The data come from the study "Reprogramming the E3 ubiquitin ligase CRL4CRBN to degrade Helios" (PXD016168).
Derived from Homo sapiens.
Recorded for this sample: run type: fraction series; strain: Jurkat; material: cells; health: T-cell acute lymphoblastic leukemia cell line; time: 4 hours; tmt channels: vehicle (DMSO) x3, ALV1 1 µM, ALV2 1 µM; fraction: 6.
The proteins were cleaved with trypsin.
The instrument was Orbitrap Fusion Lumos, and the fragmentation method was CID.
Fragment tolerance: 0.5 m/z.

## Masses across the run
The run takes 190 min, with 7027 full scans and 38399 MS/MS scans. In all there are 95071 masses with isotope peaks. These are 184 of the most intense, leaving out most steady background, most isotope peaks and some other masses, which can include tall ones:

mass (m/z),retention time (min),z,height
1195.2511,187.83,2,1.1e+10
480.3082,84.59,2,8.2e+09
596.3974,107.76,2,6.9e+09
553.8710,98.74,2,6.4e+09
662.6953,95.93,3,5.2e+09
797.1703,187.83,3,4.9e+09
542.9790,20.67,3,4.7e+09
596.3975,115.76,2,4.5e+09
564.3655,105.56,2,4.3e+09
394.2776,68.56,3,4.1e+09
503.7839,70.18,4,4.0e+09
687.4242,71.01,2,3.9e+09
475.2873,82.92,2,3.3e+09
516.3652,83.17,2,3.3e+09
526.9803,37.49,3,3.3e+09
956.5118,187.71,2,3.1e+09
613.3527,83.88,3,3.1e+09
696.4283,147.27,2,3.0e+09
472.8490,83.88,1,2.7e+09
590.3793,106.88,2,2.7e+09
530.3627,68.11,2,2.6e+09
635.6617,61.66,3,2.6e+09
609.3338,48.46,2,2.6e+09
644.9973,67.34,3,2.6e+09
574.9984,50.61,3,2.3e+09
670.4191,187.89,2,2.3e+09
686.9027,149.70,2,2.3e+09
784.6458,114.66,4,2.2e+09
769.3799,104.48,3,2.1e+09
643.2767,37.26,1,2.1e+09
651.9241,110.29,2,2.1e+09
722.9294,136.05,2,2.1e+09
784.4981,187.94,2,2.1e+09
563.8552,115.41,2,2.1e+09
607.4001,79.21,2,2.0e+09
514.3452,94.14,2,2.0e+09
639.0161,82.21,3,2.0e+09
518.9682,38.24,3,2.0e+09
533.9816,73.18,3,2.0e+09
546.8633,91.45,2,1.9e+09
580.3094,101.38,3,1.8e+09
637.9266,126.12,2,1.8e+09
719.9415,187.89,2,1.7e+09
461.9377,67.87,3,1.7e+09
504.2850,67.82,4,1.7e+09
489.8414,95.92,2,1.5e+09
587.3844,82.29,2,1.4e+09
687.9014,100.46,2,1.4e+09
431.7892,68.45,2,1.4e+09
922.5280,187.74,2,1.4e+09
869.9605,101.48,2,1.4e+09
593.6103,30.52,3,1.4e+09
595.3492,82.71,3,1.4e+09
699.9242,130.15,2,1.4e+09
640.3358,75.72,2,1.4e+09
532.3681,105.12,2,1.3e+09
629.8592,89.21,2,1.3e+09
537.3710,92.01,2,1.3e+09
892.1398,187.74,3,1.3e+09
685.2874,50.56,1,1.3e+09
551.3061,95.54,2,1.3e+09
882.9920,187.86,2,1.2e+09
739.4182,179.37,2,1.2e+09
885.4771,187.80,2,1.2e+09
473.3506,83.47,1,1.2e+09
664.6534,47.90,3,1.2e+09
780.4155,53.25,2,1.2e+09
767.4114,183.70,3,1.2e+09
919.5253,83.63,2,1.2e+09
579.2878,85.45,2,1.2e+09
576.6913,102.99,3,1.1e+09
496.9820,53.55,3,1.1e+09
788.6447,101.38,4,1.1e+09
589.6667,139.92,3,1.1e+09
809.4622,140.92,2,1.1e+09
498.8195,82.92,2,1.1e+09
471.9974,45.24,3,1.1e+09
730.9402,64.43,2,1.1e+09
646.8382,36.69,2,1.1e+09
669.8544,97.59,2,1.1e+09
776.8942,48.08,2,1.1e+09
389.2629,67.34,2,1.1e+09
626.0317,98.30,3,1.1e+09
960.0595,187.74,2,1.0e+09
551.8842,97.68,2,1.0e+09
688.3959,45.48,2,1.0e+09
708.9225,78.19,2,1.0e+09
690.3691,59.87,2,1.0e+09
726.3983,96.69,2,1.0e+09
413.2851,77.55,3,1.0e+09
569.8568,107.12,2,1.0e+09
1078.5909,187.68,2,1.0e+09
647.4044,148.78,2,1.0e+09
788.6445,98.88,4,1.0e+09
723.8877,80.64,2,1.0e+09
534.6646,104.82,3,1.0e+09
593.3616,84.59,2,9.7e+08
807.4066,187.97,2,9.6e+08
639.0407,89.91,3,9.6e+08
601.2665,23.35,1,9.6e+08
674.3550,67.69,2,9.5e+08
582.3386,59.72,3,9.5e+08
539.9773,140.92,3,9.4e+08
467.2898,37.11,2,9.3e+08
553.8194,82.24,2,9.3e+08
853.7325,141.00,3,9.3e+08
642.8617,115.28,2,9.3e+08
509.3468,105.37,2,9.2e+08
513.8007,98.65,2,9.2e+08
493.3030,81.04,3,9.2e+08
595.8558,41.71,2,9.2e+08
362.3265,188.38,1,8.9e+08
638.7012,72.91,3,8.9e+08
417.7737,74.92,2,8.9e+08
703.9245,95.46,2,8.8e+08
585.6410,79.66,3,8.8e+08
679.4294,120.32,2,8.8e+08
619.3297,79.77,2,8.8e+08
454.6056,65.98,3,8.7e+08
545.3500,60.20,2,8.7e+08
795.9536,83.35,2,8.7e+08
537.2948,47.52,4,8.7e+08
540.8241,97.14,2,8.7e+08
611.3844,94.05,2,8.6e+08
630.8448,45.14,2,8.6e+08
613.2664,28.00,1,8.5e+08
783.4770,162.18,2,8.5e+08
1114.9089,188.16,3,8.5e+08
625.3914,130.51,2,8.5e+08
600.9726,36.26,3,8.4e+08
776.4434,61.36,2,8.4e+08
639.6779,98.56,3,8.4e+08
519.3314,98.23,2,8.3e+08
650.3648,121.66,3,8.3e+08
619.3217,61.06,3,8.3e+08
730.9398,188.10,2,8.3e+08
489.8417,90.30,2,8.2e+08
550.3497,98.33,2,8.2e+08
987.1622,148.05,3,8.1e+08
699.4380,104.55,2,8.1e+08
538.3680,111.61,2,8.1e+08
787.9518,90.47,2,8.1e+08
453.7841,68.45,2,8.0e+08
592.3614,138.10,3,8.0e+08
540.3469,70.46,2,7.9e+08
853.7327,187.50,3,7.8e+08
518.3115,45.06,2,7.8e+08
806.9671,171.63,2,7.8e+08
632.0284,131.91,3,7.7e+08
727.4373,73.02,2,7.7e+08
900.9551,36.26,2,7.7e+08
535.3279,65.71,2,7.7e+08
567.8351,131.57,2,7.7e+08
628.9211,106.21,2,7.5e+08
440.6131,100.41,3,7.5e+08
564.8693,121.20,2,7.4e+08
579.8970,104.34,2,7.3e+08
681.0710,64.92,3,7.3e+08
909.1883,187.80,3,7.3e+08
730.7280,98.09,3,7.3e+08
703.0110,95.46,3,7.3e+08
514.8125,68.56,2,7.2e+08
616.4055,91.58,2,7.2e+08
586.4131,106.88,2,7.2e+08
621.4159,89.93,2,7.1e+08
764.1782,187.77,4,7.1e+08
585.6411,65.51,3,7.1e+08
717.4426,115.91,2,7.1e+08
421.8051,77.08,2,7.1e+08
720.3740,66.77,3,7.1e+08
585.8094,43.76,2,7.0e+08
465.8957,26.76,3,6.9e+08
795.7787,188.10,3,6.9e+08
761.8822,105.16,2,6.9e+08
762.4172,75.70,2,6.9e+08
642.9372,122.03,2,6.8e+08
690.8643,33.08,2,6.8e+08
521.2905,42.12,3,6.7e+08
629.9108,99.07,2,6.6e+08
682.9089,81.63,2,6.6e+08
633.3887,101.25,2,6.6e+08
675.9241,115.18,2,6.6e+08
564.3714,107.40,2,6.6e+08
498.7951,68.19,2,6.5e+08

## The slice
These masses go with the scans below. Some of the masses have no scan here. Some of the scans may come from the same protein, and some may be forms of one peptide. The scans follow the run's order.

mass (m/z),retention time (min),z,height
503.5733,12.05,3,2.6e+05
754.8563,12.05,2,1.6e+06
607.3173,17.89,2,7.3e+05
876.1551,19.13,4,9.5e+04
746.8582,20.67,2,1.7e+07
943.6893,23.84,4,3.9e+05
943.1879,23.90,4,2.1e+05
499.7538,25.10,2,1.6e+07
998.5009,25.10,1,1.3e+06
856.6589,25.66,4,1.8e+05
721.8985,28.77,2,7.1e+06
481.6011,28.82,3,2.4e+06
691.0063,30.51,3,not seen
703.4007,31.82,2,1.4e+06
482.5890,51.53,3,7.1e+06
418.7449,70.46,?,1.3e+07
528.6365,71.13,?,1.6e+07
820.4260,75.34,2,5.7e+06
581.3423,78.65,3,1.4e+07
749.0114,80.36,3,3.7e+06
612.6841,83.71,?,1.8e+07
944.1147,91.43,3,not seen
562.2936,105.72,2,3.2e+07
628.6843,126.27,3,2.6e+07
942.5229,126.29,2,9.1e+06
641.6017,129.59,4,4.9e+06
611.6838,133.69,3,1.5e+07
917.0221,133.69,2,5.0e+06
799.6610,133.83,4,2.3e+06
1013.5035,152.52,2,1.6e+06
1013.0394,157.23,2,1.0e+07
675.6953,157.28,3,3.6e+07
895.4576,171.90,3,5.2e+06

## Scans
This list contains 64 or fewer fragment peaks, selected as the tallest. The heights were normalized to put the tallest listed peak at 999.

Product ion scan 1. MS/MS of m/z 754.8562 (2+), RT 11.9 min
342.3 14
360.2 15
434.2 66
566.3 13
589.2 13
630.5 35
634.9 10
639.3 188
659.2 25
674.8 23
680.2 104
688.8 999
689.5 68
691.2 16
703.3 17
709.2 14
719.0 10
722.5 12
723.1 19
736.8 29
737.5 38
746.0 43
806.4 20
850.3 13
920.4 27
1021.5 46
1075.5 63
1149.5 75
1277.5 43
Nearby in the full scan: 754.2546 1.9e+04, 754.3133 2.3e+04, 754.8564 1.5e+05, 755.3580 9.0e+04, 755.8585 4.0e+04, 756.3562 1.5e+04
Hits:
- (tmt)-GM(ox)PQM(ox)NTQQVN [secure, 99%]
Assignments:
y3 360.2
b2 434.2
b9²⁺ 639.3
prec-H2O²⁺ 746.0
b5 806.4
b6 920.4
b7 1021.5
y9 1075.5
b8 1149.5
b9 1277.5

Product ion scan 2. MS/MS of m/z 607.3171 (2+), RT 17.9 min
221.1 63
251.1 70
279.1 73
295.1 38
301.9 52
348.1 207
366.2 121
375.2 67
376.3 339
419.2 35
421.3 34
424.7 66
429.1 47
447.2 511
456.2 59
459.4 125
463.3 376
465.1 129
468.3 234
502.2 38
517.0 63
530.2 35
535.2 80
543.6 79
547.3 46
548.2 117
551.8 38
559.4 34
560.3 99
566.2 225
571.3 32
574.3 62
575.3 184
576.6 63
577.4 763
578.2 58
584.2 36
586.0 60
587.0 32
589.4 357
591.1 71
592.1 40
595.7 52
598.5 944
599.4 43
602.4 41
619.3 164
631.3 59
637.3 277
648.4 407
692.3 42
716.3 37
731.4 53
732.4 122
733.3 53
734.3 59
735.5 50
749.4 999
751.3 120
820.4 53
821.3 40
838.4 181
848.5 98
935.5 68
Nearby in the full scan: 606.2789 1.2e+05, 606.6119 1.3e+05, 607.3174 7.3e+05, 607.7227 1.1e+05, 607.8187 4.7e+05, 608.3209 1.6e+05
Hits:
- DYSVTANSK(tmt) [secure, 99%]
Assignments:
a2 251.1
b2 279.1
b3-H2O 348.1
b3 366.2
y5²⁺ 375.2
y1 376.3
y6²⁺ 424.7
b4-H2O 447.2
y7-H2O²⁺ 459.4
y2 463.3
b4 465.1
y7²⁺ 468.3
b5-H2O 548.2
y3-H2O 559.4
y3-NH3 560.3
b5 566.2
y3 577.4
y3 iso1 578.2
prec-H2O²⁺ 598.5
b6-H2O 619.3
b6 637.3
y4 648.4
y5-H2O 731.4
y5-NH3 732.4
b7-NH3 734.3
y5 749.4
b7 751.3
b8-H2O 820.4
b8 838.4
y6 848.5
y7 935.5

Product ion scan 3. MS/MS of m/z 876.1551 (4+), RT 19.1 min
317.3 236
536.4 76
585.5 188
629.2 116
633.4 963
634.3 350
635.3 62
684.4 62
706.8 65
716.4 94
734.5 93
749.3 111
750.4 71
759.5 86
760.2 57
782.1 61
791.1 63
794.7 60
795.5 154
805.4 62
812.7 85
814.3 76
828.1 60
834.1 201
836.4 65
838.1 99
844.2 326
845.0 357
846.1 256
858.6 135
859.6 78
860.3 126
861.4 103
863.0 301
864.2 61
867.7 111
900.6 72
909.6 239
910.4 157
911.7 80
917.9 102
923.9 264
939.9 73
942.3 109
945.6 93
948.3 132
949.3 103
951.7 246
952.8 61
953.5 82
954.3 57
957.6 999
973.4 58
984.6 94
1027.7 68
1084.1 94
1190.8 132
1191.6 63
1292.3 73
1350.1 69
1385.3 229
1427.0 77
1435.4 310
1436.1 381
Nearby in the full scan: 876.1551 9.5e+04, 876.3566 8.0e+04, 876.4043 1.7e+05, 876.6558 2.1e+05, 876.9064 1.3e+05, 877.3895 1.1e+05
Hits:
- (tmt)-HSSNSSSGPVSSSSATQSSSSDVDSDATPC(cam)K(tmt) [probable, 90%]
Assignments:
y3²⁺ 317.3
y2 536.4
b10²⁺ 585.5
b11²⁺ 629.2
y3 633.4
y3 iso1 634.3
y4 734.5
b14²⁺ 759.5
y5 805.4
b16-H2O²⁺ 836.4
b17-H2O²⁺ 900.6
b17²⁺ 909.6
y16²⁺ 957.6
b8 973.4
y18-H2O²⁺ 1027.7
b23²⁺ 1190.8
b28²⁺ 1435.4

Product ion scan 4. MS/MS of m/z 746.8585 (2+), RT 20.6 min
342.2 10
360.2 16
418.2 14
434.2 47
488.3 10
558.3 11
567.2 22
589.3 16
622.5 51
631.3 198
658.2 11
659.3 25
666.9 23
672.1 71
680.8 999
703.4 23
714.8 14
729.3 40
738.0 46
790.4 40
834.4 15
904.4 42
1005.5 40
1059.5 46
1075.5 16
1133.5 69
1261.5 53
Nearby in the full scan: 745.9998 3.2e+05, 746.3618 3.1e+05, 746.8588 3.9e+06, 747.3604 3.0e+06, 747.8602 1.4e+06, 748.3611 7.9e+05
Relative to scan 1, the neutral mass is about 16.00 Da lighter. Shared peaks include that scan's b2 and y3. Moved by the same mass: that scan's b5 to 790.4, b6 to 904.4, b7 to 1005.5, b8 to 1133.5, b9 to 1261.5.
Hits:
- (tmt)-GM(ox)PQMNTQQVN [secure, 98%]
Assignments:
y3-H2O 342.2
y3 360.2
b2 434.2
y4 488.3
y5 589.3
a4 631.3
b4 659.3
y6 703.4
prec-H2O²⁺ 738.0
b5 790.4
y7 834.4
b6 904.4
b7 1005.5
y9 1059.5
b8 1133.5
b9 1261.5

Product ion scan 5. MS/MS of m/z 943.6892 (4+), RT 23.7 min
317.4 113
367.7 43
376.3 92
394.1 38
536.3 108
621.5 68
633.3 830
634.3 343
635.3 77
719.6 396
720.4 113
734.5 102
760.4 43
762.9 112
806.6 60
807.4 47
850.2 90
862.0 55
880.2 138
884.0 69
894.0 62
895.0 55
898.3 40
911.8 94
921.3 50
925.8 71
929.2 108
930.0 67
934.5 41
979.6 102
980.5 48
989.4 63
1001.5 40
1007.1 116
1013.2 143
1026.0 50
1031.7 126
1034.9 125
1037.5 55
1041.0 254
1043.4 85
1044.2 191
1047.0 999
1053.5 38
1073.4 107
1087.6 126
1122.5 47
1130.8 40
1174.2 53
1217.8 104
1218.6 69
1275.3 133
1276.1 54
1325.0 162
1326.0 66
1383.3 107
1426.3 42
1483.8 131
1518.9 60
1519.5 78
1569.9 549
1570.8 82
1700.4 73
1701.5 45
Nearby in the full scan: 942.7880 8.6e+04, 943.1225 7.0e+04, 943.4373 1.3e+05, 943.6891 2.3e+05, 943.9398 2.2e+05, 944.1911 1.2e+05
Hits:
- (tmt)-NRPEPSC(cam)N(deam)GPVSSSSATQSSSSDVDSDATPC(cam)K(tmt) via the M+1 peak [uncertain, 60%]
- (tmt)-N(deam)RPEPSC(cam)NGPVSSSSATQSSSSDVDSDATPC(cam)K(tmt) via the M+1 peak [outside chance, 25%]
Assignments for the leading candidate:
y3²⁺ 317.4
y4²⁺ 367.7
y1 376.3
y2 536.3
y3 633.3
y3 iso1 634.3
b11²⁺ 719.6
y4 734.5
b14²⁺ 850.2
b15²⁺ 894.0
b16²⁺ 929.2
y7-H2O 989.4
b18-H2O²⁺ 1034.9
b18²⁺ 1044.2
b7-NH3 1053.5
b19²⁺ 1087.6
y8 1122.5
b20²⁺ 1130.8
b22²⁺ 1217.8
b24²⁺ 1325.0
b26²⁺ 1426.3
b27²⁺ 1483.8
b29²⁺ 1569.9

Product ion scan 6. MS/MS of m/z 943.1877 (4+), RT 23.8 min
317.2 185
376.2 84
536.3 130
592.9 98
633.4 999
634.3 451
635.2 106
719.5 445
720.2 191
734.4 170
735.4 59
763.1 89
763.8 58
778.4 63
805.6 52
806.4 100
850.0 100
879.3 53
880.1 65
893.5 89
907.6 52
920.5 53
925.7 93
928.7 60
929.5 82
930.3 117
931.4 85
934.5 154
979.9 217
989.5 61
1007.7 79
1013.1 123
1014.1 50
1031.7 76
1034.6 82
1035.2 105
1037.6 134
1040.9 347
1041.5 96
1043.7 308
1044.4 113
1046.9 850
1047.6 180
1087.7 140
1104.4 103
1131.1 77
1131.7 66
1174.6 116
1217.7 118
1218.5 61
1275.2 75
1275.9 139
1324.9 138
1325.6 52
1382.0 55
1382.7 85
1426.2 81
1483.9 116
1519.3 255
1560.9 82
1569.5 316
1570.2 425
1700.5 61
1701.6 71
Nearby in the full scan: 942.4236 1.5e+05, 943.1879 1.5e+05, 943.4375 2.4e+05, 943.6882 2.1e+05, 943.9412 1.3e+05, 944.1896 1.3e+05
Hits:
- (tmt)-NRPEPSC(cam)NGPVSSSSATQSSSSDVDSDATPC(cam)K(tmt) [secure, 99%]
Assignments:
y3²⁺ 317.2
y1 376.2
y2 536.3
b8²⁺ 592.9
y3 633.4
y3 iso1 634.3
b11²⁺ 719.5
y4 734.4
y4 iso1 735.4
b12²⁺ 763.1
b5-NH3 or b13²⁺ 806.4
b14²⁺ 850.0
b15²⁺ or b6-NH3 893.5
y6 920.5
b17²⁺ 979.9
y7-H2O 989.5
y7 1007.7
b18-H2O²⁺ 1034.6
b18²⁺ 1043.7
y8-H2O 1104.4
b22²⁺ 1217.7
b23²⁺ 1275.2
b24²⁺ 1324.9
b25²⁺ 1382.0
b29²⁺ 1569.5

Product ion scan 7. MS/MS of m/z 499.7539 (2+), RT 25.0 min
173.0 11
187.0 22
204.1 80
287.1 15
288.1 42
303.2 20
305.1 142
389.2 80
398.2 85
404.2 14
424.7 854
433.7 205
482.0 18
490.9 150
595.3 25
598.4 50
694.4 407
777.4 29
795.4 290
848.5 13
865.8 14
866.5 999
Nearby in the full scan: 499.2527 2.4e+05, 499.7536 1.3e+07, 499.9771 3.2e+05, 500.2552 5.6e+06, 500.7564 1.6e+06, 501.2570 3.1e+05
Hits:
- (tmt)-DYSVTAN [secure, 99%]
Assignments:
y2-NH3 187.0
y2 204.1
y3-H2O 287.1
y3-NH3 288.1
y3 305.1
y4 404.2
prec-H2O²⁺ 490.9
b3 595.3
b4 694.4
b5-H2O 777.4
b5 795.4
b6-H2O 848.5
b6 866.5

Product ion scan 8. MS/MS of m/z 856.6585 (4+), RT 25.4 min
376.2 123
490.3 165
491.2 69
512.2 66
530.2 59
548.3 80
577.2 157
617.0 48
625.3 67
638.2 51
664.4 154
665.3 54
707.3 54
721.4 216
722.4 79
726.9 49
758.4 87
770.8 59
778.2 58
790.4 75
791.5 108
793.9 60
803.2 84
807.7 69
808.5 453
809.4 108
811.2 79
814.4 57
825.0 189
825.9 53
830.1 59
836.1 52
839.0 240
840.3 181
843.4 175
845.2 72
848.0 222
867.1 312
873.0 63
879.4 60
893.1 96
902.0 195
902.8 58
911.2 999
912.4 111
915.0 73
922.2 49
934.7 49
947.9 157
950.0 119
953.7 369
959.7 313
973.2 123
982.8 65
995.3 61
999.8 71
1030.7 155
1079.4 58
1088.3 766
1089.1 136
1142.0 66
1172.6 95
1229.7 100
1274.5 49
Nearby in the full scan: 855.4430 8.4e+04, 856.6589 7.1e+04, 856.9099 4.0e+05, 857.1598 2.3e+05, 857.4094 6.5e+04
Hits:
- AGSSASSPPSASSSPHPSAAVPAADPADSASGSSNK(tmt) [probable, 90%]
Assignments:
y1 376.2
y2 490.3
y2 iso1 491.2
b7-H2O 530.2
b7 548.3
y3 577.2
y11²⁺ 625.3
y4 664.4
y4 iso1 665.3
y5 721.4
y5 iso1 722.4
y6 808.5
y6 iso1 809.4
b10-H2O 811.2
y7 879.4
b21-H2O²⁺ 902.0
b21²⁺ 911.2
b22²⁺ or y29³⁺ 959.7
b24²⁺ 1030.7
b25²⁺ 1088.3
b28²⁺ 1229.7

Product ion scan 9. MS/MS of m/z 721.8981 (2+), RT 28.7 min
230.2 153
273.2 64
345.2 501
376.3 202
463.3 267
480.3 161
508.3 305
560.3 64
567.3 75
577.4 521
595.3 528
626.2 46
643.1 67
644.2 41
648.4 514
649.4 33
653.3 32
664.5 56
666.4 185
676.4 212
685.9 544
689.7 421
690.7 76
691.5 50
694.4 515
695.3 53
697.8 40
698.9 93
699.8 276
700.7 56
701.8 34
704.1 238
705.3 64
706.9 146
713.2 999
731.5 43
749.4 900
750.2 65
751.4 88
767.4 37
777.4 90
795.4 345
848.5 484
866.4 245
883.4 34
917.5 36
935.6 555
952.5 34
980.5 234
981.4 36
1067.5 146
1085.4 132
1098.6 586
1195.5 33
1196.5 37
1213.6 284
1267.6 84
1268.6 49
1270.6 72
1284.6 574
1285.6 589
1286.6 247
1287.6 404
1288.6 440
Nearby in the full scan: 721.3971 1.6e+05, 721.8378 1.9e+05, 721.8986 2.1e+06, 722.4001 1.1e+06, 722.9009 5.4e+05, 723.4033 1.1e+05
Compared with scan 2, the neutral mass is about 229.16 Da heavier. Shared peaks include that scan's y1, y2, y3, y4, y5, y6 and y7. Moved by the same mass: that scan's b2 to 508.3, b3 to 595.3, b4 to 694.4, b5 to 795.4, b6 to 866.4.
Hits:
- (tmt)-DYSVTANSK(tmt) [secure, 99%]
Assignments:
b1 345.2
y1 376.3
y2 463.3
a2 480.3
b2 508.3
y3-NH3 560.3
a3 567.3
y3 577.4
b3 595.3
y4 648.4
y4 iso1 649.4
a4 666.4
b4-H2O 676.4
b4 694.4
b4 iso1 695.3
prec-H2O²⁺ 713.2
y5-H2O 731.5
y5 749.4
y5 iso1 750.2
a5 767.4
b5-H2O 777.4
b5 795.4
y6 848.5
b6 866.4
y7-H2O 917.5
y7 935.6
a7 952.5
b7 980.5
b7 iso1 981.4
b8 1067.5
y8 1098.6

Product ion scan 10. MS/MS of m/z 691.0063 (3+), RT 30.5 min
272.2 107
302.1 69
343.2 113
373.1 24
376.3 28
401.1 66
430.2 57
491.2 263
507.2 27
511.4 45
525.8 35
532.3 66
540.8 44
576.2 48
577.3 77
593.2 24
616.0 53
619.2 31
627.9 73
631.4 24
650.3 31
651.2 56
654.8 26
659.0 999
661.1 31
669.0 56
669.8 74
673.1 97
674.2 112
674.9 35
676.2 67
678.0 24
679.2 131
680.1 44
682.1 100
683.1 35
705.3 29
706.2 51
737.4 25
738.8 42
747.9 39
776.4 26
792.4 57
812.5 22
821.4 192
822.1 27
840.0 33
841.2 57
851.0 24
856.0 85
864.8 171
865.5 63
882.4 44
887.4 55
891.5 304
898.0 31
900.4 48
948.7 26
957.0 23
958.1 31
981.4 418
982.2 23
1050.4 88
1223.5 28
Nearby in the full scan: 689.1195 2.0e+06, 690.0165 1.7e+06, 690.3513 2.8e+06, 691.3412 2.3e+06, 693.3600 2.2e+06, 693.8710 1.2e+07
Hits:
- (tmt)-SNTPNSGYTQSQFSAPR [probable, 90%]
Assignments:
y2 272.2
y3 343.2
y4 430.2
y9²⁺ 511.4
b8²⁺ 525.8
b3 532.3
y5 577.3
y6 705.3
b12²⁺ 747.9
y7 792.4
b14-H2O²⁺ 856.0
b14²⁺ 864.8
b7 887.4
b15-H2O²⁺ 891.5
b15²⁺ 900.4
b8 1050.4

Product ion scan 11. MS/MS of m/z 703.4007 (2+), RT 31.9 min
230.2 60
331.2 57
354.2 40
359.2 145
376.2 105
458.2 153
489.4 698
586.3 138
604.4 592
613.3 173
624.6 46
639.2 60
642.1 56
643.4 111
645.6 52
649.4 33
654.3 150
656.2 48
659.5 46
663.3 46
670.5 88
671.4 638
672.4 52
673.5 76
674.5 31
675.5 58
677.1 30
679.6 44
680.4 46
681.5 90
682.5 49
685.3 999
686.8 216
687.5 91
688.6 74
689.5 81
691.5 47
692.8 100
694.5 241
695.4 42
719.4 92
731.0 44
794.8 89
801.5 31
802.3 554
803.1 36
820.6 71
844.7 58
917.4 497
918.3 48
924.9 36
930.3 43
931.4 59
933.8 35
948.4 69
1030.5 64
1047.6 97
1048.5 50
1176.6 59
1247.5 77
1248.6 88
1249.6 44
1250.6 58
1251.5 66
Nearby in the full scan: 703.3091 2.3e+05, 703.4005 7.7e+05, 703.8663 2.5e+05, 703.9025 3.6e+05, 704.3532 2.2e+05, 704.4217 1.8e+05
Hits:
- (tmt)-EINSEEVK(tmt) [uncertain, 50%]
Assignments:
a1 331.2
b1 359.2
y1 376.2
y2-NH3 458.2
b3 586.3
y3 604.4
b4-NH3 656.2
b4 673.5
b4 iso1 674.5
prec-H2O²⁺ 694.5
b5 802.3
y5 820.6
b6 931.4
y7 1047.6
y7 iso1 1048.5

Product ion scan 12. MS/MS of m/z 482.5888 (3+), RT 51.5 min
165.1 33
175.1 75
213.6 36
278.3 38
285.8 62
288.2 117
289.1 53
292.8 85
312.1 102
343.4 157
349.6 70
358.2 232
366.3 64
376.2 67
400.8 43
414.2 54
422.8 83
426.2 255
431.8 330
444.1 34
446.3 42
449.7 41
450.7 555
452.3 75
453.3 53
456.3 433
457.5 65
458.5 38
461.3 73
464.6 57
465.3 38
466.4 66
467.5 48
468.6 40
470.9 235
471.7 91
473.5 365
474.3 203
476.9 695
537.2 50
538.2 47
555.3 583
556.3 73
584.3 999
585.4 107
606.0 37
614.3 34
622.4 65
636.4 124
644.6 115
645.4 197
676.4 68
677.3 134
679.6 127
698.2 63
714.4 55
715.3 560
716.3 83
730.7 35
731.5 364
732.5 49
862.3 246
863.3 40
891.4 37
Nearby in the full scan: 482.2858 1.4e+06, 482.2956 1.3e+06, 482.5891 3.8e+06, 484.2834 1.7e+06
Hits:
- (tmt)-LLQFC(cam)ENHR [secure, 99%]
Assignments:
y1 175.1
y3²⁺ 213.6
y4²⁺ 278.3
y6³⁺ 288.2
b3²⁺ 292.8
y2 312.1
b1 343.4
y5²⁺ 358.2
b4²⁺ 366.3
y6-H2O²⁺ 422.8
y3 426.2
y6²⁺ 431.8
b5²⁺ 446.3
b2 456.3
b2 iso1 457.5
prec-H2O³⁺ 476.9
y4-H2O 537.2
y4 555.3
y4 iso1 556.3
b3 584.3
b3 iso1 585.4
b8²⁺ 636.4
y5-NH3 698.2
b4-NH3 714.4
y5 715.3
y5 iso1 716.3
b4 731.5
b4 iso1 732.5
y6 862.3
y6 iso1 863.3
b5 891.4

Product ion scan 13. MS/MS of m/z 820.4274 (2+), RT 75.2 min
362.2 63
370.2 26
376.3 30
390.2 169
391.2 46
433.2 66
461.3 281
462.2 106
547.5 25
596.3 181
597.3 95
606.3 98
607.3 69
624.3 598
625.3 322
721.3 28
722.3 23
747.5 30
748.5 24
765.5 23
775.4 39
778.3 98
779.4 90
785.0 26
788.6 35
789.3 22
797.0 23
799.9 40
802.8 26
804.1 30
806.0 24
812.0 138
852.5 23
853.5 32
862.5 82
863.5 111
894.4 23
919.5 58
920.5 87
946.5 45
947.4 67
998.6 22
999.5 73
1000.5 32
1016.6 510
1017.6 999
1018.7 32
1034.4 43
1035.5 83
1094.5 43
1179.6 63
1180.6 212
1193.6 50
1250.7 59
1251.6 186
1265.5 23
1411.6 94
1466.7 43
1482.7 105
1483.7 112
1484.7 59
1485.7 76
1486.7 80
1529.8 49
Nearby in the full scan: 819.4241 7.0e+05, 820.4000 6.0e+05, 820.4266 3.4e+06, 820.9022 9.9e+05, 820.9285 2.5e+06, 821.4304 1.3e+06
Hits:
- (tmt)-C(cam)AYPPGAFVSVSR [secure, 98%]
Assignments:
a1 362.2
b1 390.2
b1 iso1 391.2
a2 433.2
b2 461.3
b2 iso1 462.2
y5 547.5
a3 596.3
b3-H2O 606.3
b3 624.3
b3 iso1 625.3
b4 721.3
y7-H2O 747.5
y7 765.5
y9 919.5
b7 946.5
y10-H2O 998.6
y10-NH3 999.5
y10-NH3 iso1 1000.5
y10 1016.6
y11 1179.6
y12 1250.7
a10 1251.6

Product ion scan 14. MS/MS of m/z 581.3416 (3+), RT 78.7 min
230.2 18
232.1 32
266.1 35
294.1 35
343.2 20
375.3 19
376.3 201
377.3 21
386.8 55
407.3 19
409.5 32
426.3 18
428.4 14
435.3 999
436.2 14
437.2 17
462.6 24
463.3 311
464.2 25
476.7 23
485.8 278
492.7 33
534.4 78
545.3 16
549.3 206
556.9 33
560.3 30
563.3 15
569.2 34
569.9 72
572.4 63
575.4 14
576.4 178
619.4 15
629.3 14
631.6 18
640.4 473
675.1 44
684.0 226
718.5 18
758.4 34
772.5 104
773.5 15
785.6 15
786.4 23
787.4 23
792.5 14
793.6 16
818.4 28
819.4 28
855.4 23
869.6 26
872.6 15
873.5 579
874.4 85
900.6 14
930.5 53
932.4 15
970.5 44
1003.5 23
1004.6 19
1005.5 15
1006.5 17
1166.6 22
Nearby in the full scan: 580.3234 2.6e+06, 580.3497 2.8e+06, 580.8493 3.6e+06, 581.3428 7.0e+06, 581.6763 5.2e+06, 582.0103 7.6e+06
Hits:
- (tmt)-ITANEDPPVISK(tmt) [secure, 99%]
Assignments:
y2²⁺ 232.1
y1 376.3
y1 iso1 377.3
y5²⁺ 386.8
y6²⁺ 435.3
y2 463.3
y2 iso1 464.2
b7-H2O²⁺ 476.7
b7²⁺ 485.8
y7²⁺ 492.7
b8²⁺ 534.4
y3 576.4
b10²⁺ 640.4
b11²⁺ 684.0
b5 758.4
y5 772.5
y5 iso1 773.5
b6-H2O 855.4
y6 869.6
b6 873.5
b6 iso1 874.4
b7 970.5
b9 1166.6

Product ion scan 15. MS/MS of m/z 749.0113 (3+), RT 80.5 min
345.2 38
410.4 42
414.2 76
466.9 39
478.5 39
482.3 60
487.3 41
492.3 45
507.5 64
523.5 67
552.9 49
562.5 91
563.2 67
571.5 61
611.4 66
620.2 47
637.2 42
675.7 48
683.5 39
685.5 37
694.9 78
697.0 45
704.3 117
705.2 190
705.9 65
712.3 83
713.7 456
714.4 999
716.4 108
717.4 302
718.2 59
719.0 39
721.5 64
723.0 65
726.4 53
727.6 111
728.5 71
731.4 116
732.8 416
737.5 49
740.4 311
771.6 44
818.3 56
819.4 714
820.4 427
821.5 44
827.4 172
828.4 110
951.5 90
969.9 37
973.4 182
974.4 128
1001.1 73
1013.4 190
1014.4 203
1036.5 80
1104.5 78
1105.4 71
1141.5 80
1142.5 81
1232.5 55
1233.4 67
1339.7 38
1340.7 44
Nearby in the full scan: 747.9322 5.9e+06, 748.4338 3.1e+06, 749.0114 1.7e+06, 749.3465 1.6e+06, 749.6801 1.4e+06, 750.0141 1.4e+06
Hits:
- (tmt)-DFPDDPGMQWDTEHVAR [secure, 99%]
Assignments:
y7²⁺ 414.2
y4 482.3
b2 492.3
y8²⁺ 507.5
y5 611.4
b4 704.3
y12-NH3²⁺ or y12-H2O²⁺ 705.2
y6 712.3
y12²⁺ 713.7
b5 819.4
b5 iso1 820.4
y7 827.4
y7 iso1 828.4
b7 973.4
b7 iso1 974.4
y8 1013.4
b8 1104.5
y9 1141.5
b9 1232.5

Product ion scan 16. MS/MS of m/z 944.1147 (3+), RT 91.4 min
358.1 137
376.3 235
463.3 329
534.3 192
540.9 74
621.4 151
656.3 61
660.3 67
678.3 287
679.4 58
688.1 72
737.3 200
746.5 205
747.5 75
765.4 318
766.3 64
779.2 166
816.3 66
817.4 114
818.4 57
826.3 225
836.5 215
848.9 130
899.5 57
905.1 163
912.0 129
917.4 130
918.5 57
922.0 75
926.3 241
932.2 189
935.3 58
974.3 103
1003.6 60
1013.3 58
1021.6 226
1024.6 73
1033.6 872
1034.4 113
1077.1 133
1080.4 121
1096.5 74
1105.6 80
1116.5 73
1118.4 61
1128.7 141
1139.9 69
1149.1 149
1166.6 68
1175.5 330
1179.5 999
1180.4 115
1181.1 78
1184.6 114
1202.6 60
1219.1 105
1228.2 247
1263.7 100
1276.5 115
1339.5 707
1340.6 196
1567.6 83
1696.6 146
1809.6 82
Hits:
- (tmt)-QEDGEEYVC(cam)PMELGQASGSASK(tmt) [secure, 99%]
Assignments:
b1 358.1
y1 376.3
y2 463.3
y3 534.3
b7²⁺ 540.9
y4 621.4
y5-H2O 660.3
y5 678.3
y5 iso1 679.4
y13-H2O²⁺ 737.3
y13²⁺ 746.5
y6 765.4
y6 iso1 766.3
y14-H2O²⁺ 817.4
y14²⁺ 826.3
y7 836.5
b12²⁺ 848.9
b6-H2O 899.5
b6 917.4
b6 iso1 918.5
y9-H2O 1003.6
y9 1021.6
b16-H2O²⁺ 1024.6
b16²⁺ 1033.6
b17²⁺ 1077.1
b7 1080.4
b18-H2O²⁺ 1096.5
b18²⁺ 1105.6
y10-H2O 1116.5
b19²⁺ 1149.1
b20-H2O²⁺ 1175.5
b8 1179.5
b8 iso1 1180.4
b20²⁺ 1184.6
b21-H2O²⁺ 1219.1
b21²⁺ or y21-H2O²⁺ 1228.2
y11 1263.7
b9 1339.5
b9 iso1 1340.6
b11 1567.6
b12 1696.6

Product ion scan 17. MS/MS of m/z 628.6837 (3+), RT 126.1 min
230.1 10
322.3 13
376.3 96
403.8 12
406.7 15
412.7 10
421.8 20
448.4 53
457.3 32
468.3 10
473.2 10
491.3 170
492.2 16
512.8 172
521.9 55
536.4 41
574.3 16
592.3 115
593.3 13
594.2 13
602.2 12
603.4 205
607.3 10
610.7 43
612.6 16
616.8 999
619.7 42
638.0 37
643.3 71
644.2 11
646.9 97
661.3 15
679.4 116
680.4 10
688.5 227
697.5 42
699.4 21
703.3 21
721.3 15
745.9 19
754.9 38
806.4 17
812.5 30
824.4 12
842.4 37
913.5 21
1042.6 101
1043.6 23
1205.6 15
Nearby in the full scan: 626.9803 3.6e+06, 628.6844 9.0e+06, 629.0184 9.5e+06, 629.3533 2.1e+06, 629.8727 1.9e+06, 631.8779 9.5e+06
Hits:
- (tmt)-LVEQLTEYSTDK(tmt) [secure, 99%]
Assignments:
y1 376.3
b6-H2O²⁺ 448.4
b6²⁺ 457.3
y2 491.3
y2 iso1 492.2
b7-H2O²⁺ 512.8
b7²⁺ 521.9
y3 592.3
y3 iso1 593.3
b8²⁺ 603.4
b9-H2O²⁺ 638.0
b9²⁺ 646.9
y4 679.4
y4 iso1 680.4
b10-H2O²⁺ 688.5
b10²⁺ 697.5
b4 699.4
b11²⁺ 754.9
b5 812.5
y5 842.4
b6 913.5
b7 1042.6
b7 iso1 1043.6
b8 1205.6

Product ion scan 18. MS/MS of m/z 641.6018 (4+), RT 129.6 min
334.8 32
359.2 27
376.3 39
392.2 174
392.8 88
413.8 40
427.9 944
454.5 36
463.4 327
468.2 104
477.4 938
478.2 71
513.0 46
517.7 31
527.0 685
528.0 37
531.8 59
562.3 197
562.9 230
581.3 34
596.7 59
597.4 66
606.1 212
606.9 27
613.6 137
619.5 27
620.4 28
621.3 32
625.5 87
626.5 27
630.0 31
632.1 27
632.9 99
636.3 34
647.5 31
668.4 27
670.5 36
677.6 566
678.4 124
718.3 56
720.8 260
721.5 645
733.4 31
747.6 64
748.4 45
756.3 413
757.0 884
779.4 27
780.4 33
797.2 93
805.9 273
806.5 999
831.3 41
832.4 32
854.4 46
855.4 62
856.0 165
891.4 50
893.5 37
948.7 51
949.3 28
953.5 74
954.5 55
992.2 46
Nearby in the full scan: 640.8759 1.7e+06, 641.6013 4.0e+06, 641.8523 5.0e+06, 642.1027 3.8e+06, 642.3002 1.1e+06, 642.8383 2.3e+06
Hits:
- (tmt)-THISDAVVASGAPLAILYDHQR [secure, 99%]
Assignments:
b5²⁺ 392.2
b6²⁺ 427.9
b2 468.2
b7²⁺ 477.4
b8²⁺ 527.0
b9²⁺ 562.3
b3 581.3
b10²⁺ 606.1
y10²⁺ 613.6
b11-H2O²⁺ 625.5
y18³⁺ 632.9
b4 668.4
y12²⁺ 677.6
y5 718.3
y13²⁺ 720.8
y14²⁺ 756.3
b21³⁺ or y15-H2O²⁺ 797.2
y15²⁺ 805.9
y6 831.3
b6 854.4
y18²⁺ 948.7
b7 953.5
b7 iso1 954.5
y19²⁺ 992.2

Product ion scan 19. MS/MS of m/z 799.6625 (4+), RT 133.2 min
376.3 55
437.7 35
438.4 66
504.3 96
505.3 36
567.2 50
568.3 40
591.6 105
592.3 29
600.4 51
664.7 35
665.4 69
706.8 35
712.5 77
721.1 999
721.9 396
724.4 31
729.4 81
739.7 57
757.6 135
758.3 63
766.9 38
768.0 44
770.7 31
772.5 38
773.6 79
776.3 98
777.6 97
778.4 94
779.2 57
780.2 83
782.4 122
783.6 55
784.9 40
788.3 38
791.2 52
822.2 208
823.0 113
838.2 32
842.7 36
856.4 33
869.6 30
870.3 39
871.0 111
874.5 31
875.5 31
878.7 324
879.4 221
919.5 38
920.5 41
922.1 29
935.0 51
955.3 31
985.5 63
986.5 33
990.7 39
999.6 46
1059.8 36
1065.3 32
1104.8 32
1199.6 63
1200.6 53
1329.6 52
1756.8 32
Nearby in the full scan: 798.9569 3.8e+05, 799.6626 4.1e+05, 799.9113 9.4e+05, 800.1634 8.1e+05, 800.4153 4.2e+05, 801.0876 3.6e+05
Hits:
- (tmt)-VGANGEVETLEQGELPPQEDPSWQK(tmt) [probable, 90%]
Assignments:
y1 376.3
y5²⁺ 437.7
y2 504.3
y2 iso1 505.3
y10²⁺ 721.1
b13²⁺ or b6 757.6
y4 or y11²⁺ 777.6
b14²⁺ 822.2
b15-H2O²⁺ 869.6
y5 874.5
b15²⁺ 878.7
b8 985.5
b8 iso1 986.5
b10 1199.6
b10 iso1 1200.6

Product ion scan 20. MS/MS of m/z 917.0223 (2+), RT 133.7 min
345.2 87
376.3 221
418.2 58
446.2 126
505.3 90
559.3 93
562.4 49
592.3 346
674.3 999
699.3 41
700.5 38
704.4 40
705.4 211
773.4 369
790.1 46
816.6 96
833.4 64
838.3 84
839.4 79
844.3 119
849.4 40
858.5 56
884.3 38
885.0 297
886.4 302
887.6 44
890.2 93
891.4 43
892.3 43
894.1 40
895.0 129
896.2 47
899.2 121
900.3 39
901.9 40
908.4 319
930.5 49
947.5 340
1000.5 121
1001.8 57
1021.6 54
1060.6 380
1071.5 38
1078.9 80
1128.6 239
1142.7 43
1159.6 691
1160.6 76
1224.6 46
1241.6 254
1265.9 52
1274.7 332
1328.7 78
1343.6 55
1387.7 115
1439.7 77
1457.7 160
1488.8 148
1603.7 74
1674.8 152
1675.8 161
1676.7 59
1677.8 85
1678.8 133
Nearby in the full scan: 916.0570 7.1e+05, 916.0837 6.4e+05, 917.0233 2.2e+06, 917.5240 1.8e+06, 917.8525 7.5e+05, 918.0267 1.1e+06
Hits:
- (tmt)-DTIDVLNQISEK(tmt) [secure, 99%]
Assignments:
b1 345.2
y1 376.3
a2 418.2
b2 446.2
y2 505.3
b3 559.3
y3 592.3
b4 674.3
y4 705.4
b5 773.4
y5 833.4
a6 858.5
b6 886.4
b6 iso1 887.6
prec-H2O²⁺ 908.4
y6-NH3 930.5
y6 947.5
b7 1000.5
y7 1060.6
b8 1128.6
y8-NH3 1142.7
y8 1159.6
y8 iso1 1160.6
b9-NH3 1224.6
b9 1241.6
y9 1274.7
b10 1328.7
y10 1387.7
b11-H2O 1439.7
b11 1457.7
y11 1488.8

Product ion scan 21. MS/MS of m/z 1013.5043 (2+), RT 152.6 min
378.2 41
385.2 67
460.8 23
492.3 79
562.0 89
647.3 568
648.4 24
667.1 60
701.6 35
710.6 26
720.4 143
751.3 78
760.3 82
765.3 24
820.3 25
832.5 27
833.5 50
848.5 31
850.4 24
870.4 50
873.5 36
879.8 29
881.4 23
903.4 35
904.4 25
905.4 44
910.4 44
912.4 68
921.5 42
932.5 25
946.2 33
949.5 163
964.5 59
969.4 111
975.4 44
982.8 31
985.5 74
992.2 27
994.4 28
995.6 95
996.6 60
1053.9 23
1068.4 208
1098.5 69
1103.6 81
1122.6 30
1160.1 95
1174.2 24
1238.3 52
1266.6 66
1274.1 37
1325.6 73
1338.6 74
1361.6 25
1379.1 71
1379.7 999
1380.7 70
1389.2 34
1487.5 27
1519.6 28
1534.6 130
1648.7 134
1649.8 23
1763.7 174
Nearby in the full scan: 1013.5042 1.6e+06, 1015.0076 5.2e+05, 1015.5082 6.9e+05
Hits:
- (tmt)-YVPGSSGSSNTLPTADPF [secure, 99%]
Assignments:
y3 378.2
b2 492.3
y6 647.3
y6 iso1 648.4
y7 760.3
b6 820.3
b8 964.5
y9 975.4
b11 1266.6
b12-H2O 1361.6
b12 1379.7
y16 1534.6
b15 1648.7
b15 iso1 1649.8
b16 1763.7

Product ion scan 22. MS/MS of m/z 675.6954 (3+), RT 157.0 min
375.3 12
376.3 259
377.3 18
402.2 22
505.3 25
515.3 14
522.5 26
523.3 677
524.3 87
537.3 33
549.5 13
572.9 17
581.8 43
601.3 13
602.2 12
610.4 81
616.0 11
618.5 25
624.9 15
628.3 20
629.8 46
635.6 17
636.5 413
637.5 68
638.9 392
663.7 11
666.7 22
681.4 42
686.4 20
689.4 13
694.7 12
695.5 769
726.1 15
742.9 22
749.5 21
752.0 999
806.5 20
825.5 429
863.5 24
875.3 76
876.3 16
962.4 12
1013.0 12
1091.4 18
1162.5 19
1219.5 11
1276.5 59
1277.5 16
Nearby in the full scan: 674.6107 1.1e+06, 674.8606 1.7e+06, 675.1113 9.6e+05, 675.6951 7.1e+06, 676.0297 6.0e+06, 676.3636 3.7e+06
Hits:
- (tmt)-EQDSWSEAGGILFK(tmt) [secure, 99%]
Assignments:
y1 376.3
y1 iso1 377.3
y2-H2O 505.3
y2 523.3
y2 iso1 524.3
b7-H2O²⁺ 537.3
b8²⁺ 581.8
b9²⁺ 610.4
y3-H2O 618.5
b10-H2O²⁺ 629.8
y3 636.5
y3 iso1 637.5
b10²⁺ 638.9
b11²⁺ 695.5
b12-H2O²⁺ 742.9
y4 749.5
b12²⁺ 752.0
y5 806.5
b13²⁺ 825.5
y6 863.5
b5 875.3
b5 iso1 876.3
b8 1162.5
b10 1276.5
b10 iso1 1277.5

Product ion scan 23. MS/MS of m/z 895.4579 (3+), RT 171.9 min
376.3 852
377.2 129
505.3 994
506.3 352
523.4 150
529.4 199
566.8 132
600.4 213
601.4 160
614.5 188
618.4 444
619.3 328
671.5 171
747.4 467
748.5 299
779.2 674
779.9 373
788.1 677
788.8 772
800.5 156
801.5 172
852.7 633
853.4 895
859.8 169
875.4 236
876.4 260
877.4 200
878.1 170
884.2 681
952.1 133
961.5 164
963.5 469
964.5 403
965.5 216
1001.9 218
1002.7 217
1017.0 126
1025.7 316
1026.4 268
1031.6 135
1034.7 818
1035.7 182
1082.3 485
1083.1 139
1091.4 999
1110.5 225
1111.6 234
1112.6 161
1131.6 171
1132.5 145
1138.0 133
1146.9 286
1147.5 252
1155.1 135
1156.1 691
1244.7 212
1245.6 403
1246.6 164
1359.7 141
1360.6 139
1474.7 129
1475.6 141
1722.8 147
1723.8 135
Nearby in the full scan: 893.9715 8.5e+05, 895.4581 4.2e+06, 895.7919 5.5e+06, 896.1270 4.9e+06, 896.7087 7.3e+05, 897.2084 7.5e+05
Hits:
- (tmt)-VSIAAEDDTLDNTFSEELEK(tmt) [secure, 99%]
Assignments:
y1 376.3
y1 iso1 377.2
y2 505.3
y2 iso1 506.3
b3 529.4
b4 600.4
y3 618.4
b5 671.5
y4 747.4
b13²⁺ 788.1
b6 800.5
b14-H2O²⁺ 852.7
y5 876.4
y6 963.5
y7 1110.5
b9 1131.6
b9 iso1 1132.5
b19²⁺ 1155.1
b10 1244.7
b11 1359.7
b11 iso1 1360.6

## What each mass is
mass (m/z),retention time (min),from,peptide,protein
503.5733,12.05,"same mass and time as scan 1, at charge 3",(tmt)-GM(ox)PQM(ox)NTQQVN,CAPRIN1
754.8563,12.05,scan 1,(tmt)-GM(ox)PQM(ox)NTQQVN,CAPRIN1
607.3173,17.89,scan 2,DYSVTANSK(tmt),LDHB
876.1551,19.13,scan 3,(tmt)-HSSNSSSGPVSSSSATQSSSSDVDSDATPC(cam)K(tmt),a variant or close relative of TENT4B
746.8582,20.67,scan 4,(tmt)-GM(ox)PQMNTQQVN,CAPRIN1
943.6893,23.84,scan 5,(tmt)-NRPEPSC(cam)N(deam)GPVSSSSATQSSSSDVDSDATPC(cam)K(tmt) via the M+1 peak (uncertain),TENT4B
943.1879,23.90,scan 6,(tmt)-NRPEPSC(cam)NGPVSSSSATQSSSSDVDSDATPC(cam)K(tmt),TENT4B
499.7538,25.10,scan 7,(tmt)-DYSVTAN,LDHB
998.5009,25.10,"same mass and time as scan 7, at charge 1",(tmt)-DYSVTAN,LDHB
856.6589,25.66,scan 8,AGSSASSPPSASSSPHPSAAVPAADPADSASGSSNK(tmt),TENT4B
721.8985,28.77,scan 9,(tmt)-DYSVTANSK(tmt),LDHB
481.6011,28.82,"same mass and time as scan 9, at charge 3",(tmt)-DYSVTANSK(tmt),LDHB
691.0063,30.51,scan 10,(tmt)-SNTPNSGYTQSQFSAPR,CAPRIN1
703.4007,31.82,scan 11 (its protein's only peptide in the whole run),(tmt)-EINSEEVK(tmt) (uncertain),"ESCO1, if the peptide is right (rests on one peptide)"
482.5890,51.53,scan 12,(tmt)-LLQFC(cam)ENHR,CHAF1A
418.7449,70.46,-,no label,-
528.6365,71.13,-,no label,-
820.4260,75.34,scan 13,(tmt)-C(cam)AYPPGAFVSVSR,PLAA
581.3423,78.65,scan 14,(tmt)-ITANEDPPVISK(tmt),CEP350
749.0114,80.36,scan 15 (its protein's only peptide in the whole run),(tmt)-DFPDDPGMQWDTEHVAR,PIGL (rests on one peptide)
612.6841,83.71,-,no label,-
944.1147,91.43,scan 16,(tmt)-QEDGEEYVC(cam)PMELGQASGSASK(tmt),PPFIBP1
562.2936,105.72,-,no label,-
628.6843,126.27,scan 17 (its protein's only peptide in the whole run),(tmt)-LVEQLTEYSTDK(tmt),PARVG (rests on one peptide)
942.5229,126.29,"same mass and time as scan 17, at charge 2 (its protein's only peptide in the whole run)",(tmt)-LVEQLTEYSTDK(tmt),PARVG (rests on one peptide)
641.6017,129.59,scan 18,(tmt)-THISDAVVASGAPLAILYDHQR,CEP350
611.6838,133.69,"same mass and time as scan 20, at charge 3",(tmt)-DTIDVLNQISEK(tmt),CEP350
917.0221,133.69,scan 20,(tmt)-DTIDVLNQISEK(tmt),CEP350
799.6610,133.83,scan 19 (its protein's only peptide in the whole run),(tmt)-VGANGEVETLEQGELPPQEDPSWQK(tmt),CTCF (rests on one peptide)
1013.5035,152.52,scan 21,(tmt)-YVPGSSGSSNTLPTADPF,PLAA
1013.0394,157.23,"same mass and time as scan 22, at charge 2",(tmt)-EQDSWSEAGGILFK(tmt),CHAF1A
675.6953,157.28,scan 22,(tmt)-EQDSWSEAGGILFK(tmt),CHAF1A
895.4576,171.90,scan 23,(tmt)-VSIAAEDDTLDNTFSEELEK(tmt),CEP350

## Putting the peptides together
- Scans 1, 4 and 10: 2 peptides of Caprin-1 (CAPRIN1, Q14444). These scans cover residues 644-660 and 699-709 of its 709 residues.
- Scans 2, 7 and 9: 2 peptides of L-lactate dehydrogenase B chain (LDHB, P07195). These scans cover residues 83-91 of its 334 residues.
- Scans 3, 5, 6 and 8: 3 peptides of Terminal nucleotidyltransferase 4B (TENT4B, Q8NDF8) or of its close relatives.
- Scans 12 and 22: 2 peptides of Chromatin assembly factor 1 subunit A (CHAF1A, Q13111). These scans cover residues 221-234 and 559-567 of its 956 residues.
- Scans 13 and 21: 2 peptides of Phospholipase A-2-activating protein (PLAA, Q9Y263). These scans cover residues 27-39 and 477-494 of its 795 residues.
- Scans 14, 18, 20 and 23: 4 peptides of Centrosome-associated protein 350 (CEP350, Q5VT06). These scans cover residues 576-587, 1461-1482, 2677-2696 and 3099-3110 of its 3117 residues.